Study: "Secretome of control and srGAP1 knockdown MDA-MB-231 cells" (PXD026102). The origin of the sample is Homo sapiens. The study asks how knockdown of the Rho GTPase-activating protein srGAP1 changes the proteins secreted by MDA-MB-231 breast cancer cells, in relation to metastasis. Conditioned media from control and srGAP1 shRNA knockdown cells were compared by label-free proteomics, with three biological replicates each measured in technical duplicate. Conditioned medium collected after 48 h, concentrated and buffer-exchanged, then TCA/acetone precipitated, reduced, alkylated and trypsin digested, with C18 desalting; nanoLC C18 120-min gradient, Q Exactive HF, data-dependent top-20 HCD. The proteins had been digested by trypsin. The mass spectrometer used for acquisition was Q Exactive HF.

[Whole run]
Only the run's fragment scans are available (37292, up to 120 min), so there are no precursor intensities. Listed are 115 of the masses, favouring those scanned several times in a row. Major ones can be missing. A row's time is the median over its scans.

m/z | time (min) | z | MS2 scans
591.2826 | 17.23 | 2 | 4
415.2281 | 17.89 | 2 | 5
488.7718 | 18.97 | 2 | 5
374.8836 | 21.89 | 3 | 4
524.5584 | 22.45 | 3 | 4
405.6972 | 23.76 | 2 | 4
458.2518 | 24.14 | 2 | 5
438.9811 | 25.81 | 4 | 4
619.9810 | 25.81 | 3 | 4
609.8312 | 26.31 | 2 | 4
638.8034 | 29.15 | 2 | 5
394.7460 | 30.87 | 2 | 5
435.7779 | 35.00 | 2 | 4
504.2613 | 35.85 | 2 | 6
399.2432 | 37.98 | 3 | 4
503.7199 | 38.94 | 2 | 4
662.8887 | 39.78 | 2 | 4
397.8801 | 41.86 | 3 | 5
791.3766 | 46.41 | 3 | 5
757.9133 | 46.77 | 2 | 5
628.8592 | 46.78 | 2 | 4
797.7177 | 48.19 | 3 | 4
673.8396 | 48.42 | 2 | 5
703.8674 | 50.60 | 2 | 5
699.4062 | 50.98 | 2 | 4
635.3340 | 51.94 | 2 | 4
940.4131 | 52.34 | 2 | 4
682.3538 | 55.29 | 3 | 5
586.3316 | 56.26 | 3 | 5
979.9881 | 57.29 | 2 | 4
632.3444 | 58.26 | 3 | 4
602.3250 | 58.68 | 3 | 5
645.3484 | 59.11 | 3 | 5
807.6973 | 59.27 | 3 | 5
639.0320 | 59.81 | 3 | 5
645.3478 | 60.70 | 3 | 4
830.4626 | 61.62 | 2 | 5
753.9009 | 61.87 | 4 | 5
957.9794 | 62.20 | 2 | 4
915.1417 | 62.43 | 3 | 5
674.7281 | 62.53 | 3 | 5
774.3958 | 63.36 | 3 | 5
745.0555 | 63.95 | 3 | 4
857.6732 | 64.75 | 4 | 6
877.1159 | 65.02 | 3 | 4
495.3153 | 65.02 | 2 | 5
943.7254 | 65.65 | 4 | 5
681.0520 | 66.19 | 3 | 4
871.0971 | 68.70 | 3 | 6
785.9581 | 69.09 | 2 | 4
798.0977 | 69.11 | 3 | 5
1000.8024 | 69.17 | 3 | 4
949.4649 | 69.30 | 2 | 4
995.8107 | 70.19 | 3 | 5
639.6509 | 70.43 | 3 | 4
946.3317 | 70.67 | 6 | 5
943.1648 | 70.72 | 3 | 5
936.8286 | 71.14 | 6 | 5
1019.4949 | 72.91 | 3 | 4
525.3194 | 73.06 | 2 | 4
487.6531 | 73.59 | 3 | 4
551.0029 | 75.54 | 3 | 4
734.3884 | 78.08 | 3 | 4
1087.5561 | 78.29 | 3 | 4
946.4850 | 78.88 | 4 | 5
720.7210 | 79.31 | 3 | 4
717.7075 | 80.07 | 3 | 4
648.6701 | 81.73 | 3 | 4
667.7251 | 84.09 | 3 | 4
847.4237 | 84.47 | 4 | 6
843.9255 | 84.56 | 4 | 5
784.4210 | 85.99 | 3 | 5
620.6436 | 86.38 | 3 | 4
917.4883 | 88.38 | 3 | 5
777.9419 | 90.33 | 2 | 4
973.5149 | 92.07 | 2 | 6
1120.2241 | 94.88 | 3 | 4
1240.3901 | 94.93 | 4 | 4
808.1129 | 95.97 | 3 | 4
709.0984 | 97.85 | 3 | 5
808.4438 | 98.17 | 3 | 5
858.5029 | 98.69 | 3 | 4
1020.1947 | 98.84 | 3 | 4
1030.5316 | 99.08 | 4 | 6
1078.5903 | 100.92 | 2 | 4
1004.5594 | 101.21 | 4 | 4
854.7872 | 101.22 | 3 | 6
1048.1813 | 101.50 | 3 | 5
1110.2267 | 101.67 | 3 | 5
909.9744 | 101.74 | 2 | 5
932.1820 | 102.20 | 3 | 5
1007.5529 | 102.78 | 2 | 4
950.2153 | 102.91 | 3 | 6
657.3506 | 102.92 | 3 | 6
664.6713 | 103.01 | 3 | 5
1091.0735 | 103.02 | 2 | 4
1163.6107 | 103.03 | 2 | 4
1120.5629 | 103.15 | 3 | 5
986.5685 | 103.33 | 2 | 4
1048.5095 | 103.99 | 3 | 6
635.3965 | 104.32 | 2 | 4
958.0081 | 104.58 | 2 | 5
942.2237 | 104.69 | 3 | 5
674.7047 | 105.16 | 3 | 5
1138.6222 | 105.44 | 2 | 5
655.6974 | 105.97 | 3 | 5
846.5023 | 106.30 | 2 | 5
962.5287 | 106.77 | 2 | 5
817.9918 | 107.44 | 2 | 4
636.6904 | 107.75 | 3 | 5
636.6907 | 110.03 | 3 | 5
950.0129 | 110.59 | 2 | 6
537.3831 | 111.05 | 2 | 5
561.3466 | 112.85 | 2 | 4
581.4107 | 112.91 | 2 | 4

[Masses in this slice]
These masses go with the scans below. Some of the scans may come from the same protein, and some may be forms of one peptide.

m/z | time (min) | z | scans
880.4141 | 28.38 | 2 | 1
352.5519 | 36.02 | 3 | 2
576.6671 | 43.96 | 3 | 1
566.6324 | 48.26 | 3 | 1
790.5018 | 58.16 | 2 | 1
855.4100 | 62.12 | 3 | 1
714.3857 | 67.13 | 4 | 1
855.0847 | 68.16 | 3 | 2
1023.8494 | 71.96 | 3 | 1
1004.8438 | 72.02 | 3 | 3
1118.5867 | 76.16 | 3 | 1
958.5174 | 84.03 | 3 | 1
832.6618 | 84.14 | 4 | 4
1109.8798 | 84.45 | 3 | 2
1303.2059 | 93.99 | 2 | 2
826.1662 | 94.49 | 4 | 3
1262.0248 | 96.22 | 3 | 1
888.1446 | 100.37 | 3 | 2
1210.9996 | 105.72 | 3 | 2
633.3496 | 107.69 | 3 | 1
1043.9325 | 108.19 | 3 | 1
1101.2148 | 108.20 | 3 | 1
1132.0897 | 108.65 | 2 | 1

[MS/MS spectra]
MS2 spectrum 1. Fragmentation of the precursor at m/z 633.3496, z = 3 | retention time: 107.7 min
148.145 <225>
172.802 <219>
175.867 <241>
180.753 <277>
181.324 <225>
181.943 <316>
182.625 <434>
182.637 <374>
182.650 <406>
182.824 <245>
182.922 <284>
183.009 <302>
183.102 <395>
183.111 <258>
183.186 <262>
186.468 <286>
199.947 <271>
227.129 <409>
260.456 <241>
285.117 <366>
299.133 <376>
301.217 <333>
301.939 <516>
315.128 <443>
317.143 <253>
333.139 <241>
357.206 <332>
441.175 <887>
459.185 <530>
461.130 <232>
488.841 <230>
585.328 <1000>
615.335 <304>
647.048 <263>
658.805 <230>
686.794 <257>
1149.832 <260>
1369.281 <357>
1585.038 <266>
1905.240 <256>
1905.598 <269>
Candidates, best first:
  MTPEQLAIKNVGKQDPK with an M+1 precursor: very weak, 30%
  DIKLENLM[+15.9949]LDKDGHIK: very weak, 10%
More than one sequence is compatible with the scan.
From: 26S proteasome non-ATPase regulatory subunit 14 (PSMD14, O00487), if the peptide is right
Peak annotations (best match): 441.175 [b4-H2O] | 459.185 [b4] | 615.335 [y5]

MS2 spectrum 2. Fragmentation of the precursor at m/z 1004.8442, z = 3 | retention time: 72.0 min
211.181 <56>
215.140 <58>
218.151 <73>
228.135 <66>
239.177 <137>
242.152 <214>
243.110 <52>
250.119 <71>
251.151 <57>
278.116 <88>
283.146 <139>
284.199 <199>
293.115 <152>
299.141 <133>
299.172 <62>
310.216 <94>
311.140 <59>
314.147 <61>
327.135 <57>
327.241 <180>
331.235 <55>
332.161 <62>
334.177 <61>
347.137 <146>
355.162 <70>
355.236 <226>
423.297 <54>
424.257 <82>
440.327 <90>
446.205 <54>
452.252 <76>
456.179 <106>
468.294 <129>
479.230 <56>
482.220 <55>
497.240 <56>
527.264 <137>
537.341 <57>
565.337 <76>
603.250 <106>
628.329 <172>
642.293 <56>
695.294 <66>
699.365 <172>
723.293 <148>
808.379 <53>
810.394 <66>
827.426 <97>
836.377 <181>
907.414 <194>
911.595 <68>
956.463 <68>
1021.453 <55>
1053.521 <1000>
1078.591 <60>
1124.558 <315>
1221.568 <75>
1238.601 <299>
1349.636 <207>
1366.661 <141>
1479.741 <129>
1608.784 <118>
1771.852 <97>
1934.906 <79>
Candidates, best first:
  LGLALNYSVFYYEIQNAPEQAC[+57.0215]HLAK: very strong, 99%
From: 14-3-3 protein gamma (YWHAG, P61981)
Peak annotations: 218.151 [y2] | 228.135 [internal LN] | 242.152 [internal IQ] | 243.110 [internal QN] | 250.119 [internal NY-CO] | 251.151 [internal HL] | 278.116 [internal NY] | 283.146 [internal FY-CO] | 284.199 [b3] | 293.115 [internal YE] | 299.141 [internal YY-CO] | 299.172 [internal ALN] | 311.140 [internal FY] | 314.147 [internal QNA] | 327.135 [internal YY] | 327.241 [a4] | 331.235 [y3] | 334.177 [internal SVF] | 355.162 [internal PEQ] | 355.236 [b4] | 456.179 [internal YYE] | 468.294 [y4] | 482.220 [internal AC[+57.0215]HL] | 497.240 [internal YSVF] | 527.264 [y9²⁺] | 565.337 [b6-NH3] | 603.250 [internal FYYE] | 628.329 [y5] | 699.365 [y6] | 723.293 [internal PEQAC[+57.0215]H] | 810.394 [y7-NH3] | 827.426 [y7] | 956.463 [y8] | 1053.521 [y9] | 1078.591 [b10] | 1124.558 [y10] | 1221.568 [y11-NH3] | 1238.601 [y11] | 1349.636 [y12-NH3] | 1366.661 [y12] | 1479.741 [y13] | 1608.784 [y14] | 1771.852 [y15] | 1934.906 [y16]

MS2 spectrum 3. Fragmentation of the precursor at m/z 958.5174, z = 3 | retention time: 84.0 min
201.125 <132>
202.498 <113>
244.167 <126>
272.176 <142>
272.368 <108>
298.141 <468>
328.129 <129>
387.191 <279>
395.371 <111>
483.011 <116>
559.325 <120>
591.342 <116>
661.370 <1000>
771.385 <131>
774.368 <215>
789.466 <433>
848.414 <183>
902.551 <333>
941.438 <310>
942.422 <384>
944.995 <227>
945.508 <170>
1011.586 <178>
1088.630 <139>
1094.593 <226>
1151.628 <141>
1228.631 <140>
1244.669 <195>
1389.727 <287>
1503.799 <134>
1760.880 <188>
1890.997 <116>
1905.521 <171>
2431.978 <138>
Candidates, best first:
  DSLAWLSLVKEELGDEWLKPELFR: strong, 90%
From: Deoxyribose-phosphate aldolase (DERA, Q9Y315)
Peak annotations: 201.125 [internal SL] | 298.141 [b3-H2O] | 387.191 [b4] | 661.370 [y5] | 789.466 [y6] | 902.551 [y7] | 944.995 [y15²⁺] | 1088.630 [y8] | 1094.593 [y18²⁺] | 1389.727 [y11] | 1760.880 [y14]

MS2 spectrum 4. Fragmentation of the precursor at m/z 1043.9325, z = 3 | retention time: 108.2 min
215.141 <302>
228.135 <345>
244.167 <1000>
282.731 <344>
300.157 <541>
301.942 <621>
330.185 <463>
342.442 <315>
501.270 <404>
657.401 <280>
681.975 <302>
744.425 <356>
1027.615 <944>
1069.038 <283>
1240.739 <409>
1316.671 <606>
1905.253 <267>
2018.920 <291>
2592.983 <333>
Candidates, best first:
  IEGLTAEFVNLEFLSLINVGLISVSNLPK: strong, 90%
From: Acidic leucine-rich nuclear phosphoprotein 32 family member B (ANP32B, Q92688)
Peak annotations: 215.141 [a2] | 228.135 [internal NL] | 244.167 [y2] | 300.157 [b3] | 657.401 [y6] | 744.425 [y7] | 1027.615 [y10] | 1240.739 [y12] | 1316.671 [b12]

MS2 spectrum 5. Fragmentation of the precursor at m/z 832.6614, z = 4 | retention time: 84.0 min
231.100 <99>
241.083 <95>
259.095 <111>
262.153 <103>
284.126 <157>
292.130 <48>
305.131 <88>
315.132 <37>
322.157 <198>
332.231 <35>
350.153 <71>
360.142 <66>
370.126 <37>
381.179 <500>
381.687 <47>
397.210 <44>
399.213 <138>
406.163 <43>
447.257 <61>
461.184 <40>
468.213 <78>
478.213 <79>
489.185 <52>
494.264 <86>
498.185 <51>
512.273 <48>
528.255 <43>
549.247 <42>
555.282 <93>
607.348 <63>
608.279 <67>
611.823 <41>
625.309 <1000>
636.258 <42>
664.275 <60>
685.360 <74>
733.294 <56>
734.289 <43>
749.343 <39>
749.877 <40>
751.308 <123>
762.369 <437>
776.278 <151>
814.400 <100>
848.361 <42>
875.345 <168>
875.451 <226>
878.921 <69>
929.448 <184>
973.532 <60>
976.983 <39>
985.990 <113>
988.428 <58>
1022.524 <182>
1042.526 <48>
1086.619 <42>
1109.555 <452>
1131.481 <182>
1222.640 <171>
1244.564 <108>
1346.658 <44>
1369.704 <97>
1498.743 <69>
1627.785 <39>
Candidates, best first:
  WYQADSPPADLLLTEEEFLSFLHPEHSR: very strong, 99%
From: 45 kDa calcium-binding protein (SDF4, Q9BRK5)
Peak annotations: 231.100 [internal TE] | 241.083 [internal EE-H2O] | 259.095 [internal EE] | 262.153 [y2] | 284.126 [internal PAD] | 292.130 [internal YQ] | 315.132 [internal QAD] | 322.157 [a2] | 350.153 [b2] | 360.142 [internal TEE] | 381.179 [internal PPAD] | 381.687 [y6²⁺] | 397.210 [internal PADL] | 399.213 [y3] | 406.163 [internal EEF] | 461.184 [b3-NH3] | 478.213 [b3] | 489.185 [internal TEEE] | 494.264 [internal PPADL] | 528.255 [y4] | 549.247 [b4] | 555.282 [y9²⁺] | 607.348 [internal PPADLL] | 608.279 [y5-NH3] | 611.823 [y10²⁺] | 625.309 [y5] | 664.275 [b5] | 685.360 [y11²⁺] | 733.294 [b6-H2O] | 734.289 [b6-NH3] | 749.877 [y12²⁺] | 751.308 [b6] | 762.369 [y6] | 814.400 [y13²⁺] | 848.361 [b7] | 875.451 [y7] | 878.921 [y14²⁺] | 929.448 [y15²⁺] | 976.983 [y16-H2O²⁺] | 985.990 [y16²⁺] | 1022.524 [y8] | 1042.526 [y17²⁺] | 1109.555 [y9] | 1131.481 [b10] | 1222.640 [y10] | 1244.564 [b11] | 1369.704 [y11] | 1498.743 [y12] | 1627.785 [y13]

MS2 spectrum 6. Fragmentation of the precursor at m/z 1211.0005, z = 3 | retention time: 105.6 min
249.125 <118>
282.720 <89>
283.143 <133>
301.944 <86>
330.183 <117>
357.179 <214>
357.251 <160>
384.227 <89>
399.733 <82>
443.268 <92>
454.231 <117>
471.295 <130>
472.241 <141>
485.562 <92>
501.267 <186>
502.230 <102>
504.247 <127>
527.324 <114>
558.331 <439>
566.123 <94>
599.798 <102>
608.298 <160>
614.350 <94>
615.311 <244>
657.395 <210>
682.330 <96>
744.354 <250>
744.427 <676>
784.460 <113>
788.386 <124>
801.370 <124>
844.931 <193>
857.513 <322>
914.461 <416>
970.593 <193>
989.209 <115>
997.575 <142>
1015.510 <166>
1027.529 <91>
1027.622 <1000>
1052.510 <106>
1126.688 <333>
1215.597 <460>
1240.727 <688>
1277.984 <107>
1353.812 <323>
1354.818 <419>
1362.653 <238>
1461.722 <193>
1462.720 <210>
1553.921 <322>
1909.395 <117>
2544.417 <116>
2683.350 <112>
Relative to scan 4, the neutral mass is about 501.20 Da heavier. The peaks in common include scan 4's y6, y7, y10 and y12. Shifted by that mass: that scan's b3 to 801.370 (b8 here).
Candidates, best first:
  SNDGKIEGLTAEFVNLEFLSLINVGLISVSNLPK: very strong, 99%
From: Acidic leucine-rich nuclear phosphoprotein 32 family member B (ANP32B, Q92688)
Peak annotations: 357.179 [internal NLE] | 357.251 [y3] | 384.227 [internal INVG] | 471.295 [y4] | 502.230 [b5] | 504.247 [internal NLEF] | 558.331 [y5] | 608.298 [b12²⁺] | 615.311 [b6] | 657.395 [y6] | 744.354 [b7] | 744.427 [y7] | 788.386 [b15²⁺] | 801.370 [b8] | 844.931 [b16²⁺] | 857.513 [y8] | 914.461 [b9] | 970.593 [y9] | 1015.510 [b10] | 1027.622 [y10] | 1126.688 [y11] | 1215.597 [b12] | 1240.727 [y12] | 1353.812 [y13] | 1354.818 [y13+i] | 1362.653 [b13] | 1461.722 [b14] | 1462.720 [b14+i] | 1553.921 [y15]

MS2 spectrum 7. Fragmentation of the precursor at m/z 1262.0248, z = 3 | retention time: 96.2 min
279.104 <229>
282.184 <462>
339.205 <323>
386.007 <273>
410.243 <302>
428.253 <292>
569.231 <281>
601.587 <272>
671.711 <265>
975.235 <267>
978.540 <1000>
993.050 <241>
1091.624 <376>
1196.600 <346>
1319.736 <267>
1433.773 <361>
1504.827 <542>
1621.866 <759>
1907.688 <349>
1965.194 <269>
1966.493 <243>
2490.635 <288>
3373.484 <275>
Candidates, best first:
  LSVVAAPPVGSIGEC[+57.0215]SVISTIQLADQVLPHLLEVDR with an M+1 precursor: weak, 60%
From: NHL repeat-containing protein 3 (NHLRC3, Q5JS37), if the peptide is right
Peak annotations: 282.184 [b3-H2O] | 339.205 [internal VAAP] | 978.540 [y8] | 1091.624 [b12] | 1433.773 [y12] | 1504.827 [y13] | 1621.866 [y30²⁺]

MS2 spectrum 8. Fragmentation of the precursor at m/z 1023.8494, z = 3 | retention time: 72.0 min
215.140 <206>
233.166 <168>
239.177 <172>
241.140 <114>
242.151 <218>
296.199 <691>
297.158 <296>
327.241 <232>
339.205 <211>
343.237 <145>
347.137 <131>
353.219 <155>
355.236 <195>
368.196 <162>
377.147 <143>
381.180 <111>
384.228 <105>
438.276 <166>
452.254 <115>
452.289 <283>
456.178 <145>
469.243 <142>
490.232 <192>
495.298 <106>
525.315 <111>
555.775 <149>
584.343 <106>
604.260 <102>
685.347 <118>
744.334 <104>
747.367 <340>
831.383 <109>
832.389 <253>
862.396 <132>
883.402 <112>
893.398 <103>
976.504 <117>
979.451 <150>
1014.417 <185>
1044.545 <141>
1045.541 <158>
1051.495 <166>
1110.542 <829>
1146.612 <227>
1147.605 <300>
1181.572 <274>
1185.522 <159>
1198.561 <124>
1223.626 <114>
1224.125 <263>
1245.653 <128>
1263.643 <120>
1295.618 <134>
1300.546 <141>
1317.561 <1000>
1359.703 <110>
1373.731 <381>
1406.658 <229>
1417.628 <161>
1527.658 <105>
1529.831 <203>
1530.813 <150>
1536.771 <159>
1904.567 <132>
Candidates, best first:
  LGLALNYSVFYYEIQNAPEQAC[+57.0215]H[+57.0215]LAK: very weak, 35%
From: 14-3-3 protein gamma (YWHAG, P61981), if the peptide is right
Peak annotations: 327.241 [a4] | 355.236 [b4] | 525.315 [y4] | 555.775 [y9²⁺] | 685.347 [y5] | 1110.542 [y9] | 1181.572 [y10] | 1295.618 [y11] | 1406.658 [y12-NH3] | 1536.771 [y13]

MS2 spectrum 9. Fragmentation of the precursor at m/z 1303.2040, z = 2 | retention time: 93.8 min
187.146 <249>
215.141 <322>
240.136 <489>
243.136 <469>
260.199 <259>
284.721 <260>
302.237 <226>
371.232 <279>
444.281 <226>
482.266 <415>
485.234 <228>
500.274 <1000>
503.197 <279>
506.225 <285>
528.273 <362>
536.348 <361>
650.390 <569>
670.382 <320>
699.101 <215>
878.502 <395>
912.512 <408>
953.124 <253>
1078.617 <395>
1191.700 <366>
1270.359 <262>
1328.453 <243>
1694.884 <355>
Candidates, best first:
  IEKELEAVC[+57.0215]QDVLSLLDNYLIK: strong, 90%
From: 14-3-3 protein gamma (YWHAG, P61981)
Peak annotations: 215.141 [a2] | 243.136 [b2] | 260.199 [y2] | 371.232 [b3] | 482.266 [b4-H2O] | 500.274 [b4] | 503.197 [internal VC[+57.0215]QD] | 506.225 [internal LDNY] | 536.348 [y4] | 650.390 [y5] | 878.502 [y7] | 912.512 [b8] | 1078.617 [y9] | 1191.700 [y10]

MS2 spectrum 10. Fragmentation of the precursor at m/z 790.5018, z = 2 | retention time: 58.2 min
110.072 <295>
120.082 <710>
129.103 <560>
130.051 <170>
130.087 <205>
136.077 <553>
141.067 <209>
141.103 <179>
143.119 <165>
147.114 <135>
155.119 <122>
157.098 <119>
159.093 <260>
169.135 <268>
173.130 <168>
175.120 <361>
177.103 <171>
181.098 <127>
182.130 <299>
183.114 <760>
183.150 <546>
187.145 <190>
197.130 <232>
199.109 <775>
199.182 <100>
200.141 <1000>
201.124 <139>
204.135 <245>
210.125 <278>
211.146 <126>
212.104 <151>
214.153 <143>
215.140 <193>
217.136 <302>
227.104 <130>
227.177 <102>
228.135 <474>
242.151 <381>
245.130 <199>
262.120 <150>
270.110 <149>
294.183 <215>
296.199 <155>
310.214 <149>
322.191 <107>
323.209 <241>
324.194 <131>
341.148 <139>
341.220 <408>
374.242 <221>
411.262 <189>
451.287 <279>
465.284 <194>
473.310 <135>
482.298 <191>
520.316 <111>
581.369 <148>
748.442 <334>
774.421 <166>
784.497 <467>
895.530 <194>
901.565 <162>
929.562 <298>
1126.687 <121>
Candidates, best first:
  QVILTLQPTLVAVGK: very strong, 99%
From: Intercellular adhesion molecule 2 (ICAM2, P13598)
Peak annotations: 129.103 [y1-H2O] | 130.087 [y1-NH3] | 147.114 [y1] | 200.141 [a2] | 204.135 [y2] | 210.125 [b2-H2O] | 228.135 [b2] | 323.209 [b3-H2O] | 324.194 [b3-NH3] | 341.220 [b3] | 374.242 [y4] | 411.262 [internal PTLV] | 473.310 [y5] | 482.298 [internal PTLVA] | 581.369 [internal PTLVAV] | 784.497 [y8] | 895.530 [y9-NH3] | 1126.687 [y11]

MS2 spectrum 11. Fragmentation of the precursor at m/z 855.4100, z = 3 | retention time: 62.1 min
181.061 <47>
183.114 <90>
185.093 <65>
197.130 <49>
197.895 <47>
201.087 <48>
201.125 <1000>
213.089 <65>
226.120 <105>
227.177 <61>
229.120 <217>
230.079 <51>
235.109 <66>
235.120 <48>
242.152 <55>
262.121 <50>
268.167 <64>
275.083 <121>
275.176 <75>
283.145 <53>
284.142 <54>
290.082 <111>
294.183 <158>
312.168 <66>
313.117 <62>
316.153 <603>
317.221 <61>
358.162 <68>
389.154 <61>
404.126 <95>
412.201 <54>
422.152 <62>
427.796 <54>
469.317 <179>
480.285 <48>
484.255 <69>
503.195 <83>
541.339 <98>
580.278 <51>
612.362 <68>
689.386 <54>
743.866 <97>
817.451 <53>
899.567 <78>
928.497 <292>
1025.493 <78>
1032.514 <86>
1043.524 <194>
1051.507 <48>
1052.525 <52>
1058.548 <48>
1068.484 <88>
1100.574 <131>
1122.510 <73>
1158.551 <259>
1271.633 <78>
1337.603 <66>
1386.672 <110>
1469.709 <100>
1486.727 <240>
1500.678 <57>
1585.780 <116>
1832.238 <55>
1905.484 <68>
Candidates, best first:
  SLDLFNC[+57.0215]EVTNLN[+0.9840]DYRESVFK: very strong, 99%
From: Acidic leucine-rich nuclear phosphoprotein 32 family member B (ANP32B, Q92688)
Peak annotations: 183.114 [b2-H2O] | 197.130 [y3²⁺] | 201.125 [b2] | 229.120 [internal LD] | 262.121 [internal FN] | 275.083 [internal NC[+57.0215]] | 290.082 [internal C[+57.0215]E] | 294.183 [y2] | 316.153 [b3] | 389.154 [internal C[+57.0215]EV] | 404.126 [internal NC[+57.0215]E] | 422.152 [internal FNC[+57.0215]] | 480.285 [y4] | 503.195 [internal NC[+57.0215]EV] | 743.866 [y12²⁺] | 928.497 [y7] | 1043.524 [y8] | 1158.551 [y9] | 1271.633 [y10] | 1469.709 [y12-NH3] | 1486.727 [y12]

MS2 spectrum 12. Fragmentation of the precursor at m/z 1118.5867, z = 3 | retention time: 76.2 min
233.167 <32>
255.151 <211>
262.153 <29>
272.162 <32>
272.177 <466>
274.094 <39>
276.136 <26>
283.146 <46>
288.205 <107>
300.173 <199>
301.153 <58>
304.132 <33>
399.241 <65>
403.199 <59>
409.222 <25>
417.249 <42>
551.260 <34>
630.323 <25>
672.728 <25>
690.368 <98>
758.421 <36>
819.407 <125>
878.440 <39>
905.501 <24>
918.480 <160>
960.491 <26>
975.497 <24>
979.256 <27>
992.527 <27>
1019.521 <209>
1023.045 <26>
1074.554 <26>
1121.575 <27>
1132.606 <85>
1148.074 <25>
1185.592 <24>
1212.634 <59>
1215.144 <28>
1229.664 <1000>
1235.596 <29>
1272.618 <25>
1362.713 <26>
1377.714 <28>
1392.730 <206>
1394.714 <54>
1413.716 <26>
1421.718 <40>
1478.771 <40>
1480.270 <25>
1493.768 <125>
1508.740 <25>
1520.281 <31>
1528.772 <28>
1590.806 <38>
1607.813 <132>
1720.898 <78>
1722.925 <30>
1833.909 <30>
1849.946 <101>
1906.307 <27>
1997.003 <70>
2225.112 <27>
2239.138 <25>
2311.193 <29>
Candidates, best first:
  WLVNSPSLFANKFELNTYPLTVEC[+57.0215]LELR: very strong, 99%
From: N-acetyllactosaminide beta-1,6-N-acetylglucosaminyl-transferase (GCNT2, Q8N0V5)
Peak annotations: 272.177 [a2] | 288.205 [y2] | 300.173 [b2] | 301.153 [internal VNS] | 399.241 [b3] | 417.249 [y3] | 630.323 [internal PSLFAN] | 690.368 [y5] | 819.407 [y6] | 918.480 [y7] | 1019.521 [y8] | 1132.606 [y9] | 1212.634 [y10-NH3] | 1229.664 [y10] | 1377.714 [y23²⁺] | 1392.730 [y11] | 1493.768 [y12] | 1590.806 [y13-NH3] | 1607.813 [y13] | 1720.898 [y14] | 1849.946 [y15] | 1997.003 [y16] | 2239.138 [y18]

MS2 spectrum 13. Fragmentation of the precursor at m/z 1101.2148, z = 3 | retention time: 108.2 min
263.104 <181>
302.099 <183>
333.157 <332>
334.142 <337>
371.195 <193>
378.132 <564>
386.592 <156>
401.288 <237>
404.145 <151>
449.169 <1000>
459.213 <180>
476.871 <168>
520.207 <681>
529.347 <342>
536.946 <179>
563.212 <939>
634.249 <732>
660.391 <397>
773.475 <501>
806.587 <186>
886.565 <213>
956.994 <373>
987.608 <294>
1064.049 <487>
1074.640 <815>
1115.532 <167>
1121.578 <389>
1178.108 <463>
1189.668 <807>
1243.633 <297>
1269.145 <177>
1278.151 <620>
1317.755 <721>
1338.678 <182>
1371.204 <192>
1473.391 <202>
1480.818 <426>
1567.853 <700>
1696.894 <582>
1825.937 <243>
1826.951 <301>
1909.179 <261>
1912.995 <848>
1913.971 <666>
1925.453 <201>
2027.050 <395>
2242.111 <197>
Candidates, best first:
  TAFDDAIAELDTLNEDSYKDSTLIMQLLR: strong, 90%
From: 14-3-3 protein gamma (YWHAG, P61981)
Peak annotations: 302.099 [internal DDA] | 334.142 [internal AFD] | 371.195 [internal DAIA] | 378.132 [internal FDD] | 401.288 [y3] | 449.169 [internal AFDD] | 459.213 [internal ELDT] | 529.347 [y4] | 660.391 [y5] | 773.475 [y6] | 886.565 [y7] | 987.608 [y8] | 1074.640 [y9] | 1189.668 [y10] | 1317.755 [y11] | 1480.818 [y12] | 1567.853 [y13]

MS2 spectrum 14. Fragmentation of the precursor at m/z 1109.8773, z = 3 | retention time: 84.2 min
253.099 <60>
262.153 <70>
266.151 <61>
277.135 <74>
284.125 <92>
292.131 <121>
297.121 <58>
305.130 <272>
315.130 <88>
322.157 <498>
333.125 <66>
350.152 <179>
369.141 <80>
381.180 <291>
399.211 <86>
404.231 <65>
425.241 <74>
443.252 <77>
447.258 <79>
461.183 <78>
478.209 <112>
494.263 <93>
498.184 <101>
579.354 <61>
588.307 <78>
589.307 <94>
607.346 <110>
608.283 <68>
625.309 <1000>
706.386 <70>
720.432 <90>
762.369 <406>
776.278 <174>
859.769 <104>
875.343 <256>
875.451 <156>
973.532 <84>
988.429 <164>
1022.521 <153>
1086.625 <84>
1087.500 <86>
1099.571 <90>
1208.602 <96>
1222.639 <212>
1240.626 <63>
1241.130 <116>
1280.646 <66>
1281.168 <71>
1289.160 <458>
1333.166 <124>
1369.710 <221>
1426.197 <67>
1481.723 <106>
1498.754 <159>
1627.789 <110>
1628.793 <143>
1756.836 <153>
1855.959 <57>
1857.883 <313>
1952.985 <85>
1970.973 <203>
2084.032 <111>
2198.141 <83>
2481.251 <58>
Same neutral mass as scan 5, at another charge and at about the same time. The peaks in common include that scan's y5, y6, y7, y8, y10, y11, y12 and y13.
Candidates, best first:
  WYQADSPPADLLLTEEEFLSFLHPEHSR: very strong, 99%
From: 45 kDa calcium-binding protein (SDF4, Q9BRK5)
Peak annotations: 262.153 [y2] | 266.151 [internal PPA] | 284.125 [internal PAD] | 292.131 [internal YQ] | 315.130 [internal QAD] | 322.157 [a2] | 350.152 [b2] | 381.180 [internal PPAD] | 399.211 [y3] | 461.183 [b3-NH3] | 478.209 [b3] | 494.263 [internal PPADL] | 607.346 [internal PPADLL] | 608.283 [y5-NH3] | 625.309 [y5] | 762.369 [y6] | 875.451 [y7] | 1022.521 [y8] | 1222.639 [y10] | 1240.626 [y21²⁺] | 1241.130 [y21²⁺+i] | 1280.646 [y22-NH3²⁺] | 1289.160 [y22²⁺] | 1369.710 [y11] | 1481.723 [y12-NH3] | 1498.754 [y12] | 1627.789 [y13] | 1628.793 [y13+i] | 1756.836 [y14] | 1857.883 [y15] | 1970.973 [y16] | 2084.032 [y17]

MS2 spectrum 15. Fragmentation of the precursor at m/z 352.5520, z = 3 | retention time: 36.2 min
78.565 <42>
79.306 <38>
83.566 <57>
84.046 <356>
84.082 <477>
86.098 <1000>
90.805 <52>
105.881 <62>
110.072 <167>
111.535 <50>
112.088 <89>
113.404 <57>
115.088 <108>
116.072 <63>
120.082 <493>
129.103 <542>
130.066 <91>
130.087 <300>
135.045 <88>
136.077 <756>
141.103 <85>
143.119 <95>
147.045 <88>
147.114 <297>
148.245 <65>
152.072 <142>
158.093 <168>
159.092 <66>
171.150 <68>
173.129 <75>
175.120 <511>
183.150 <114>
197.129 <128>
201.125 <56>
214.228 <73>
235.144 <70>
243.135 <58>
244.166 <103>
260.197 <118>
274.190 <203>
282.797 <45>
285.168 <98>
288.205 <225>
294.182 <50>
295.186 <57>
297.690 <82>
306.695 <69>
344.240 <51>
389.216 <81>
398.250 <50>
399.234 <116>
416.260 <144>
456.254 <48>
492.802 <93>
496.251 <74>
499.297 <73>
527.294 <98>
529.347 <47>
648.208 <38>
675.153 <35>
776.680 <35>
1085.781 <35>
Candidates, best first:
  AGRLELQLR: very strong, 99%
From: Growth arrest-specific protein 6 (GAS6, Q14393)
Peak annotations: 84.046 [imm(E-H2O)] | 86.098 [imm(L/I)] | 112.088 [imm(R-NH3)] | 158.093 [y1-NH3] | 175.120 [y1] | 285.168 [b3] | 288.205 [y2] | 398.250 [b4] | 399.234 [y3-NH3] | 416.260 [y3] | 456.254 [internal GRLE] | 492.802 [y8²⁺] | 499.297 [a5] | 527.294 [b5] | 529.347 [y4]

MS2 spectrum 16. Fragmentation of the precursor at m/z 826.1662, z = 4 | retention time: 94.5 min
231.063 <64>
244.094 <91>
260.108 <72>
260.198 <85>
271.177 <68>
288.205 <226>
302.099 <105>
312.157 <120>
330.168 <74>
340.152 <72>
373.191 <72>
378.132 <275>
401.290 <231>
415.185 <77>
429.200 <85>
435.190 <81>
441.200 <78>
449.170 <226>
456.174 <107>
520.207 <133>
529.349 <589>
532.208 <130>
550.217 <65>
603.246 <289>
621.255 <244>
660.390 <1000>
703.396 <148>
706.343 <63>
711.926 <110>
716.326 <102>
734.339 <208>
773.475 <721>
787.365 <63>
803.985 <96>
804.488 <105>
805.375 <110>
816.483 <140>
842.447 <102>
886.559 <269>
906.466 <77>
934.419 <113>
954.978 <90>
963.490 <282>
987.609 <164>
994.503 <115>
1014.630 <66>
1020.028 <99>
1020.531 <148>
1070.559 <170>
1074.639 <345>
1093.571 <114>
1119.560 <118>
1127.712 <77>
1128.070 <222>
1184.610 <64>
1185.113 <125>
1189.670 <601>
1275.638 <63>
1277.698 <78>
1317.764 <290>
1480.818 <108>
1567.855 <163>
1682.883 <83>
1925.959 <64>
The same neutral mass as scan 13, at another charge, but 14 min earlier. The peaks in common include that scan's y6, y7, y8, y9, y10, y11, y12 and y13.
Candidates, best first:
  TAFDDAIAELDTLNEDSYKDSTLIMQLLR: very strong, 99%
From: 14-3-3 protein gamma (YWHAG, P61981)
Peak annotations: 231.063 [internal DD] | 244.094 [internal NE] | 260.108 [internal MQ] | 271.177 [y2-NH3] | 288.205 [y2] | 302.099 [internal DDA] | 312.157 [internal LDT-H2O] | 330.168 [internal LDT] | 373.191 [internal IMQ] | 378.132 [internal FDD] | 401.290 [y3] | 415.185 [internal DDAI] | 429.200 [internal AELD] | 435.190 [b4] | 449.170 [internal AFDD] | 529.349 [y4] | 532.208 [b5-H2O] | 550.217 [b5] | 603.246 [b6-H2O] | 621.255 [b6] | 660.390 [y5] | 706.343 [a7] | 716.326 [b7-H2O] | 734.339 [b7] | 773.475 [y6] | 787.365 [b8-H2O] | 805.375 [b8] | 886.559 [y7] | 906.466 [y15²⁺] | 934.419 [b9] | 954.978 [y16-NH3²⁺] | 963.490 [y16²⁺] | 987.609 [y8] | 1020.028 [y17²⁺] | 1020.531 [y17²⁺+i] | 1070.559 [y18²⁺] | 1074.639 [y9] | 1119.560 [y19-NH3²⁺] | 1128.070 [y19²⁺] | 1184.610 [y20²⁺] | 1185.113 [y20²⁺+i] | 1189.670 [y10] | 1275.638 [y22-H2O²⁺] | 1317.764 [y11] | 1480.818 [y12] | 1567.855 [y13] | 1682.883 [y14] | 1925.959 [y16]

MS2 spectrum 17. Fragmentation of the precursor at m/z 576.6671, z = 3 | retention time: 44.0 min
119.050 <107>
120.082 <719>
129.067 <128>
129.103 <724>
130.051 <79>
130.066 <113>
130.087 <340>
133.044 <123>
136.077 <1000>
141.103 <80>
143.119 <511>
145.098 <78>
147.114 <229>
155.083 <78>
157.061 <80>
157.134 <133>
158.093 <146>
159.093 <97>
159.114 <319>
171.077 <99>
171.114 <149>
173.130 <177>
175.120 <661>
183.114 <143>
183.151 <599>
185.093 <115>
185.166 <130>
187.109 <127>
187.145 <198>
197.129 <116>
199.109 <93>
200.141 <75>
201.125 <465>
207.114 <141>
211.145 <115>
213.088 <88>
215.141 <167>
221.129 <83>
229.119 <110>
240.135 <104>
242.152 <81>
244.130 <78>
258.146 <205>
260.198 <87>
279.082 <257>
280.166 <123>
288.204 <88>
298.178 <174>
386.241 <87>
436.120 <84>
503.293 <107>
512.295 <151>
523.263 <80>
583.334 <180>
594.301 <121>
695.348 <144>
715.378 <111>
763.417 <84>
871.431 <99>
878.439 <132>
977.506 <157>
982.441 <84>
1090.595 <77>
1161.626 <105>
Candidates, best first:
  AVPLSVALVDYHSTKK: strong, 90%
From: Growth arrest-specific protein 6 (GAS6, Q14393)
Peak annotations: 129.103 [y1-H2O] | 130.087 [y1-NH3] | 136.077 [imm(Y)] | 143.119 [a2] | 147.114 [y1] | 171.114 [b2] | 240.135 [internal SVA-H2O] | 258.146 [internal SVA] | 280.166 [internal PLS-H2O] | 298.178 [internal PLS] | 583.334 [y5-NH3] | 763.417 [y6] | 878.439 [y7] | 977.506 [y8] | 1090.595 [y9] | 1161.626 [y10]

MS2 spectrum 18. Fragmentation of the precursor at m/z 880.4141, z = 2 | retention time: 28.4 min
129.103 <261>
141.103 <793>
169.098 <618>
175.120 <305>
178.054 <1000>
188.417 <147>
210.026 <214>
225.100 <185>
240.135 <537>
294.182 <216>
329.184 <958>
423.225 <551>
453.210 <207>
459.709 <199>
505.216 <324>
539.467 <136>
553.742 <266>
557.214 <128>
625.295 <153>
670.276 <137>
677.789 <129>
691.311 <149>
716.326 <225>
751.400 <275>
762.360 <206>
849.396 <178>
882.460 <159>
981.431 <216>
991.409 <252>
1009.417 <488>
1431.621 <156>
Candidates, best first:
  HSDITAHSC[+57.0215]PPVEPAAA: very strong, 99%
From: Growth arrest-specific protein 6 (GAS6, Q14393)
Peak annotations: 225.100 [b2] | 240.135 [internal PAA] | 294.182 [internal PPV] | 329.184 [y4] | 423.225 [internal PPVE] | 453.210 [b4] | 505.216 [b9²⁺] | 553.742 [b10²⁺] | 625.295 [b6] | 716.326 [b13²⁺] | 751.400 [y8] | 762.360 [b7] | 849.396 [b8] | 981.431 [a9] | 991.409 [b9-H2O] | 1009.417 [b9] | 1431.621 [b13]

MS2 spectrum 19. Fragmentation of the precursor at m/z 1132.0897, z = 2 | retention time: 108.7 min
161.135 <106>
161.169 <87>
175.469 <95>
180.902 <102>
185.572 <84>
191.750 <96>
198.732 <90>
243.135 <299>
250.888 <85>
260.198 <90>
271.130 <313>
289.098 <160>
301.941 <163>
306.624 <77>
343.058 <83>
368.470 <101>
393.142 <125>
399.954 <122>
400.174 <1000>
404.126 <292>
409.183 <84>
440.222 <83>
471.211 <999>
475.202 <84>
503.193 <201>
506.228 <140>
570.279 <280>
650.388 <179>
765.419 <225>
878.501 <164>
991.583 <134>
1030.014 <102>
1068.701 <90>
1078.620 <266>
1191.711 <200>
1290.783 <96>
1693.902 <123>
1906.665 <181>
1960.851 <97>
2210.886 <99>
Relative to scan 9, this peptide measures about 342.23 Da lighter. The peaks in common include that scan's y2, y5, y7, y9 and y10. Moved by the same mass: scan 9's b8 to 570.279 (b5 here).
Candidates, best first:
  [+27.9949]-ELEAVC[+57.0215]QDVLSLLDNYLIK: strong, 90%
From: 14-3-3 protein gamma (YWHAG, P61981)
Peak annotations: 243.135 [a2] | 260.198 [y2] | 271.130 [b2] | 289.098 [internal C[+57.0215]Q] | 393.142 [internal DNY] | 400.174 [b3] | 404.126 [internal C[+57.0215]QD] | 471.211 [b4] | 503.193 [internal VC[+57.0215]QD] | 506.228 [internal LDNY] | 570.279 [b5] | 650.388 [y5] | 765.419 [y6] | 878.501 [y7] | 991.583 [y8] | 1078.620 [y9] | 1191.711 [y10] | 1290.783 [y11] | 1693.902 [y14]

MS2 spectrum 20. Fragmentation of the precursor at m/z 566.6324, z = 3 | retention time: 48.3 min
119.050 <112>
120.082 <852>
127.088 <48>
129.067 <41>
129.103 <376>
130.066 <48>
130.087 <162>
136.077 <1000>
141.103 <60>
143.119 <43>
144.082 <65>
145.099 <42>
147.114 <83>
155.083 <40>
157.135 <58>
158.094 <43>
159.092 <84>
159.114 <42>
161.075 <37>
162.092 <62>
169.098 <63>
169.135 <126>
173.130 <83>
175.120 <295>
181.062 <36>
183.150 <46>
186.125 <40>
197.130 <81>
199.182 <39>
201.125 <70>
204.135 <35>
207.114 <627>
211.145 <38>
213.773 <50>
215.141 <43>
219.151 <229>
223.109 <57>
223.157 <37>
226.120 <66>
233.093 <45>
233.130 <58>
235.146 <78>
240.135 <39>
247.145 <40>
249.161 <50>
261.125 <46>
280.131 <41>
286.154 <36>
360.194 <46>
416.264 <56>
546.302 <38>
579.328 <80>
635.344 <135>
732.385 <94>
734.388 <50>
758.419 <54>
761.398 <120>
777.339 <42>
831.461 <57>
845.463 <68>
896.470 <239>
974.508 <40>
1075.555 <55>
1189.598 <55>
Candidates, best first:
  VFVYNTELWENKR: strong, 95%
From: N-acetyllactosaminide beta-1,6-N-acetylglucosaminyl-transferase (GCNT2, Q8N0V5)
Peak annotations: 120.082 [imm(F)] | 136.077 [imm(Y)] | 158.094 [y1-NH3] | 159.092 [imm(W)] | 175.120 [y1] | 219.151 [a2] | 247.145 [b2] | 546.302 [y4] | 732.385 [y5] | 845.463 [y6] | 974.508 [y7] | 1075.555 [y8] | 1189.598 [y9]

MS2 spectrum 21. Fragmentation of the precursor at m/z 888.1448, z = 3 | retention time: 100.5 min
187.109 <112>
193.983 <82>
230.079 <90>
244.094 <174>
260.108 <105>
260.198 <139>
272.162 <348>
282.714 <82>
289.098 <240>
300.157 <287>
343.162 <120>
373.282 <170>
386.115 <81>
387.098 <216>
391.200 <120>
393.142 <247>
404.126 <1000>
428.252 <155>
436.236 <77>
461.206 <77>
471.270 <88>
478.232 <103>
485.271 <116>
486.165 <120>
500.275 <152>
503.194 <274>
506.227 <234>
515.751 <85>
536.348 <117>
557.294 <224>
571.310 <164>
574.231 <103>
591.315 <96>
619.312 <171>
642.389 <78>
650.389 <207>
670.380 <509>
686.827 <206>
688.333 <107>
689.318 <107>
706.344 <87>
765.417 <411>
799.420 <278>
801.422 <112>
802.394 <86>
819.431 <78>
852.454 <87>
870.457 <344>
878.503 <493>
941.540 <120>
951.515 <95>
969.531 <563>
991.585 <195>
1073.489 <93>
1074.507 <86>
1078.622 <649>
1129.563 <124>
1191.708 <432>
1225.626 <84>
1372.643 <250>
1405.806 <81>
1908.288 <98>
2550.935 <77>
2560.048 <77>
Compared with scan 9, the neutral mass is about 57.02 Da heavier. Recurring here: scan 9's y2, y4, y5, y7, y9 and y10. Moved by the same mass: scan 9's b2 to 300.157, b3 to 428.252, b4 to 557.294, b8 to 969.531.
Candidates, best first:
  [+57.0215]-IEKELEAVC[+57.0215]QDVLSLLDNYLIK: moderate, 65%
  IE[+57.0215]KELEAVC[+57.0215]QDVLSLLDNYLIK: very weak, 10%
Too few site-determining ions to place the modification firmly.
From: 14-3-3 protein gamma (YWHAG, P61981), if the peptide is right
Peak annotations (best match): 230.079 [internal DN] | 244.094 [internal QD] | 260.108 [internal VC[+57.0215]] | 260.198 [y2] | 272.162 [a2] | 289.098 [internal C[+57.0215]Q] | 300.157 [b2] | 343.162 [internal QDV] | 373.282 [y3] | 391.200 [internal NYL] | 393.142 [internal DNY] | 404.126 [internal C[+57.0215]QD] | 428.252 [b3] | 485.271 [b8²⁺] | 500.275 [internal EKEL] | 503.194 [internal VC[+57.0215]QD] | 506.227 [internal LDNY] | 536.348 [y4] | 557.294 [b4] | 642.389 [a5] | 650.389 [y5] | 670.380 [b5] | 686.827 [b11²⁺] | 765.417 [y6] | 799.420 [b6] | 852.454 [b7-H2O] | 870.457 [b7] | 878.503 [y7] | 941.540 [a8] | 951.515 [b8-H2O] | 969.531 [b8] | 991.585 [y8] | 1078.622 [y9] | 1129.563 [b9] | 1191.708 [y10] | 1372.643 [b11] | 1405.806 [y12]

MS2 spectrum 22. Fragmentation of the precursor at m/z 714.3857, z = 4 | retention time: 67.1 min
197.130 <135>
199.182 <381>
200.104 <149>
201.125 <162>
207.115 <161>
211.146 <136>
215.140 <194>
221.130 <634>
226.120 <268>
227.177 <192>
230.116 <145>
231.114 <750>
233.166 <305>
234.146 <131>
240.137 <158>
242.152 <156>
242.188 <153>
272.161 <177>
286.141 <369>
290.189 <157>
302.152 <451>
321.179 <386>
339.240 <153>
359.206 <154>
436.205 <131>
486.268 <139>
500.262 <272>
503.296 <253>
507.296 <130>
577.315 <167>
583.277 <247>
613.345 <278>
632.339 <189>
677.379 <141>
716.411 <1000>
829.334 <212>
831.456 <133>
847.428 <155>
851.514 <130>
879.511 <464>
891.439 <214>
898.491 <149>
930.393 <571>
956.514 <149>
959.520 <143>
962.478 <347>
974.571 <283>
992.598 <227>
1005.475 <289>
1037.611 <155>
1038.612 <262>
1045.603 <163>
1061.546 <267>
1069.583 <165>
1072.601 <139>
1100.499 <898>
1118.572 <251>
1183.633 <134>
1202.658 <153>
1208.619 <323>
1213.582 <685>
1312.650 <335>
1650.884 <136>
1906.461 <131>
Candidates, best first:
  FTAVAQTDLKEPLKVLGITDMFDSSK: strong, 90%
From: Glia-derived nexin (SERPINE2, P07093)
Peak annotations: 221.130 [a2] | 231.114 [b2-H2O] | 234.146 [y2] | 242.152 [internal AVA] | 272.161 [internal TAV] | 302.152 [b3-H2O] | 321.179 [y3] | 339.240 [internal PLK] | 436.205 [y4] | 583.277 [y5] | 829.334 [y7] | 930.393 [y8] | 1100.499 [y10] | 1213.582 [y11] | 1312.650 [y12] | 1650.884 [y15]

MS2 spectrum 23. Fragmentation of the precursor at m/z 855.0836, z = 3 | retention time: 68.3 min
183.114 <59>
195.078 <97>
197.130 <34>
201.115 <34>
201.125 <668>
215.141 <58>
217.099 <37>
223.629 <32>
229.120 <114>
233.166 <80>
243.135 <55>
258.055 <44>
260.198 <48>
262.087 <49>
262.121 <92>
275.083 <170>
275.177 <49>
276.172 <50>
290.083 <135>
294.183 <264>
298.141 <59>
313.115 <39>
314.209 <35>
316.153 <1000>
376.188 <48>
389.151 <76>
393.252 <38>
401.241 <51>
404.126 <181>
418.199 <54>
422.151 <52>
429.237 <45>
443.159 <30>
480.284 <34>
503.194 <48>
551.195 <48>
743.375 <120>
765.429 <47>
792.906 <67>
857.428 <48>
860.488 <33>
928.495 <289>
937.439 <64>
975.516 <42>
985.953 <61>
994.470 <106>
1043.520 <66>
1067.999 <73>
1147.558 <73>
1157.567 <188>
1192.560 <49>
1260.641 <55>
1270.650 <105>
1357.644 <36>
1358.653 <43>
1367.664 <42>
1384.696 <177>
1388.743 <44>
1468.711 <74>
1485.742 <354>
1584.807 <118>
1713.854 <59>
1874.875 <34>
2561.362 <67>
Against scan 11, the neutral mass is about 0.98 Da lighter. The peaks in common include scan 11's b2, b3, y2, y3²⁺, y4, y7 and y8. Moved by the same mass, divided by the ion's charge: that scan's y9 to 1157.567, y10 to 1270.650, y12 to 1485.742, y12²⁺ to 743.375.
Candidates, best first:
  SLDLFNC[+57.0215]EVTNLNDYRESVFK: very strong, 99%
From: Acidic leucine-rich nuclear phosphoprotein 32 family member B (ANP32B, Q92688)
Peak annotations: 183.114 [b2-H2O] | 197.130 [y3²⁺] | 201.125 [b2] | 229.120 [internal LD] | 262.087 [internal C[+57.0215]E-CO] | 262.121 [internal FN] | 275.083 [internal NC[+57.0215]] | 276.172 [y2-H2O] | 290.083 [internal C[+57.0215]E] | 294.183 [y2] | 298.141 [b3-H2O] | 316.153 [b3] | 376.188 [internal DLF] | 389.151 [internal C[+57.0215]EV] | 393.252 [y3] | 401.241 [a4] | 404.126 [internal NC[+57.0215]E] | 422.151 [internal FNC[+57.0215]] | 429.237 [b4] | 480.284 [y4] | 503.194 [internal NC[+57.0215]EV] | 551.195 [internal FNC[+57.0215]E] | 743.375 [y12²⁺] | 765.429 [y6] | 792.906 [y13²⁺] | 857.428 [y14²⁺] | 928.495 [y7] | 937.439 [y15²⁺] | 985.953 [y16-NH3²⁺] | 994.470 [y16²⁺] | 1043.520 [y8] | 1067.999 [y17²⁺] | 1157.567 [y9] | 1270.650 [y10] | 1367.664 [y11-NH3] | 1384.696 [y11] | 1468.711 [y12-NH3] | 1485.742 [y12] | 1584.807 [y13] | 1713.854 [y14]
Another precursor seems to contribute: TVLELQYVLDKLGDDEVRTDLK (3+, m/z 854.80): 260.198 [y2] | 314.209 [b3] | 860.488 [y7] | 975.516 [y8] | 1147.558 [y10] | 1388.743 [y12]

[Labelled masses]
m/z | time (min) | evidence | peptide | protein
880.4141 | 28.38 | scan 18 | HSDITAHSC[+57.0215]PPVEPAAA | GAS6
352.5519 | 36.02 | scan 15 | AGRLELQLR | GAS6
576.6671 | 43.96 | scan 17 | AVPLSVALVDYHSTKK | GAS6
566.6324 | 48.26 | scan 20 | VFVYNTELWENKR | GCNT2
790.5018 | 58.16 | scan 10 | QVILTLQPTLVAVGK | ICAM2
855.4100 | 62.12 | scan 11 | SLDLFNC[+57.0215]EVTNLN[+0.9840]DYRESVFK | ANP32B
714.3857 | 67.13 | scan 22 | FTAVAQTDLKEPLKVLGITDMFDSSK | SERPINE2
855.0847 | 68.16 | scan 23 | SLDLFNC[+57.0215]EVTNLNDYRESVFK | ANP32B
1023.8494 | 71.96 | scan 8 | LGLALNYSVFYYEIQNAPEQAC[+57.0215]H[+57.0215]LAK (only a guess) | YWHAG, if the peptide is right
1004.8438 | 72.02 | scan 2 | LGLALNYSVFYYEIQNAPEQAC[+57.0215]HLAK | YWHAG
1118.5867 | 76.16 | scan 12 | WLVNSPSLFANKFELNTYPLTVEC[+57.0215]LELR | GCNT2
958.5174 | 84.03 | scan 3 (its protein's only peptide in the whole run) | DSLAWLSLVKEELGDEWLKPELFR | DERA (rests on one peptide)
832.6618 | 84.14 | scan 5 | WYQADSPPADLLLTEEEFLSFLHPEHSR | SDF4
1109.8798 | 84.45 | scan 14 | WYQADSPPADLLLTEEEFLSFLHPEHSR | SDF4
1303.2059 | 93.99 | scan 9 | IEKELEAVC[+57.0215]QDVLSLLDNYLIK | YWHAG
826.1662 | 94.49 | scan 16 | TAFDDAIAELDTLNEDSYKDSTLIMQLLR | YWHAG
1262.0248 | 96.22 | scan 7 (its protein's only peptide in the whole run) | LSVVAAPPVGSIGEC[+57.0215]SVISTIQLADQVLPHLLEVDR with an M+1 precursor (uncertain) | NHLRC3, if the peptide is right (rests on one peptide)
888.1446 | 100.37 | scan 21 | [+57.0215]-IEKELEAVC[+57.0215]QDVLSLLDNYLIK (uncertain) | YWHAG, if the peptide is right
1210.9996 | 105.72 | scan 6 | SNDGKIEGLTAEFVNLEFLSLINVGLISVSNLPK | ANP32B
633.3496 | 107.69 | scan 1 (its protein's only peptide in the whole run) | MTPEQLAIKNVGKQDPK with an M+1 precursor (only a guess) | PSMD14, if the peptide is right (rests on one peptide)
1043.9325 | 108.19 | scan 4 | IEGLTAEFVNLEFLSLINVGLISVSNLPK | ANP32B
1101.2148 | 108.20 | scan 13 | TAFDDAIAELDTLNEDSYKDSTLIMQLLR | YWHAG
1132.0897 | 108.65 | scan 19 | [+27.9949]-ELEAVC[+57.0215]QDVLSLLDNYLIK | YWHAG

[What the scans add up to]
- Scans 2, 9, 13, 16 and 19: 4 peptides of 14-3-3 protein gamma (YWHAG, P61981). These scans cover residues 89-110 and 173-227 of its 247 residues. Scans 8 and 21 may belong here too.
- Scans 4, 6, 11 and 23: 3 peptides of Acidic leucine-rich nuclear phosphoprotein 32 family member B (ANP32B, Q92688). These scans cover residues 29-62 and 117-137 of its 251 residues.
- Scans 12 and 20: 2 peptides of N-acetyllactosaminide beta-1,6-N-acetylglucosaminyl-transferase (GCNT2, Q8N0V5). These scans cover residues 21-33 and 356-383 of its 402 residues.
- Scans 15, 17 and 18: 3 peptides of Growth arrest-specific protein 6 (GAS6, Q14393). These scans cover residues 352-360, 532-547 and 662-678 of its 678 residues.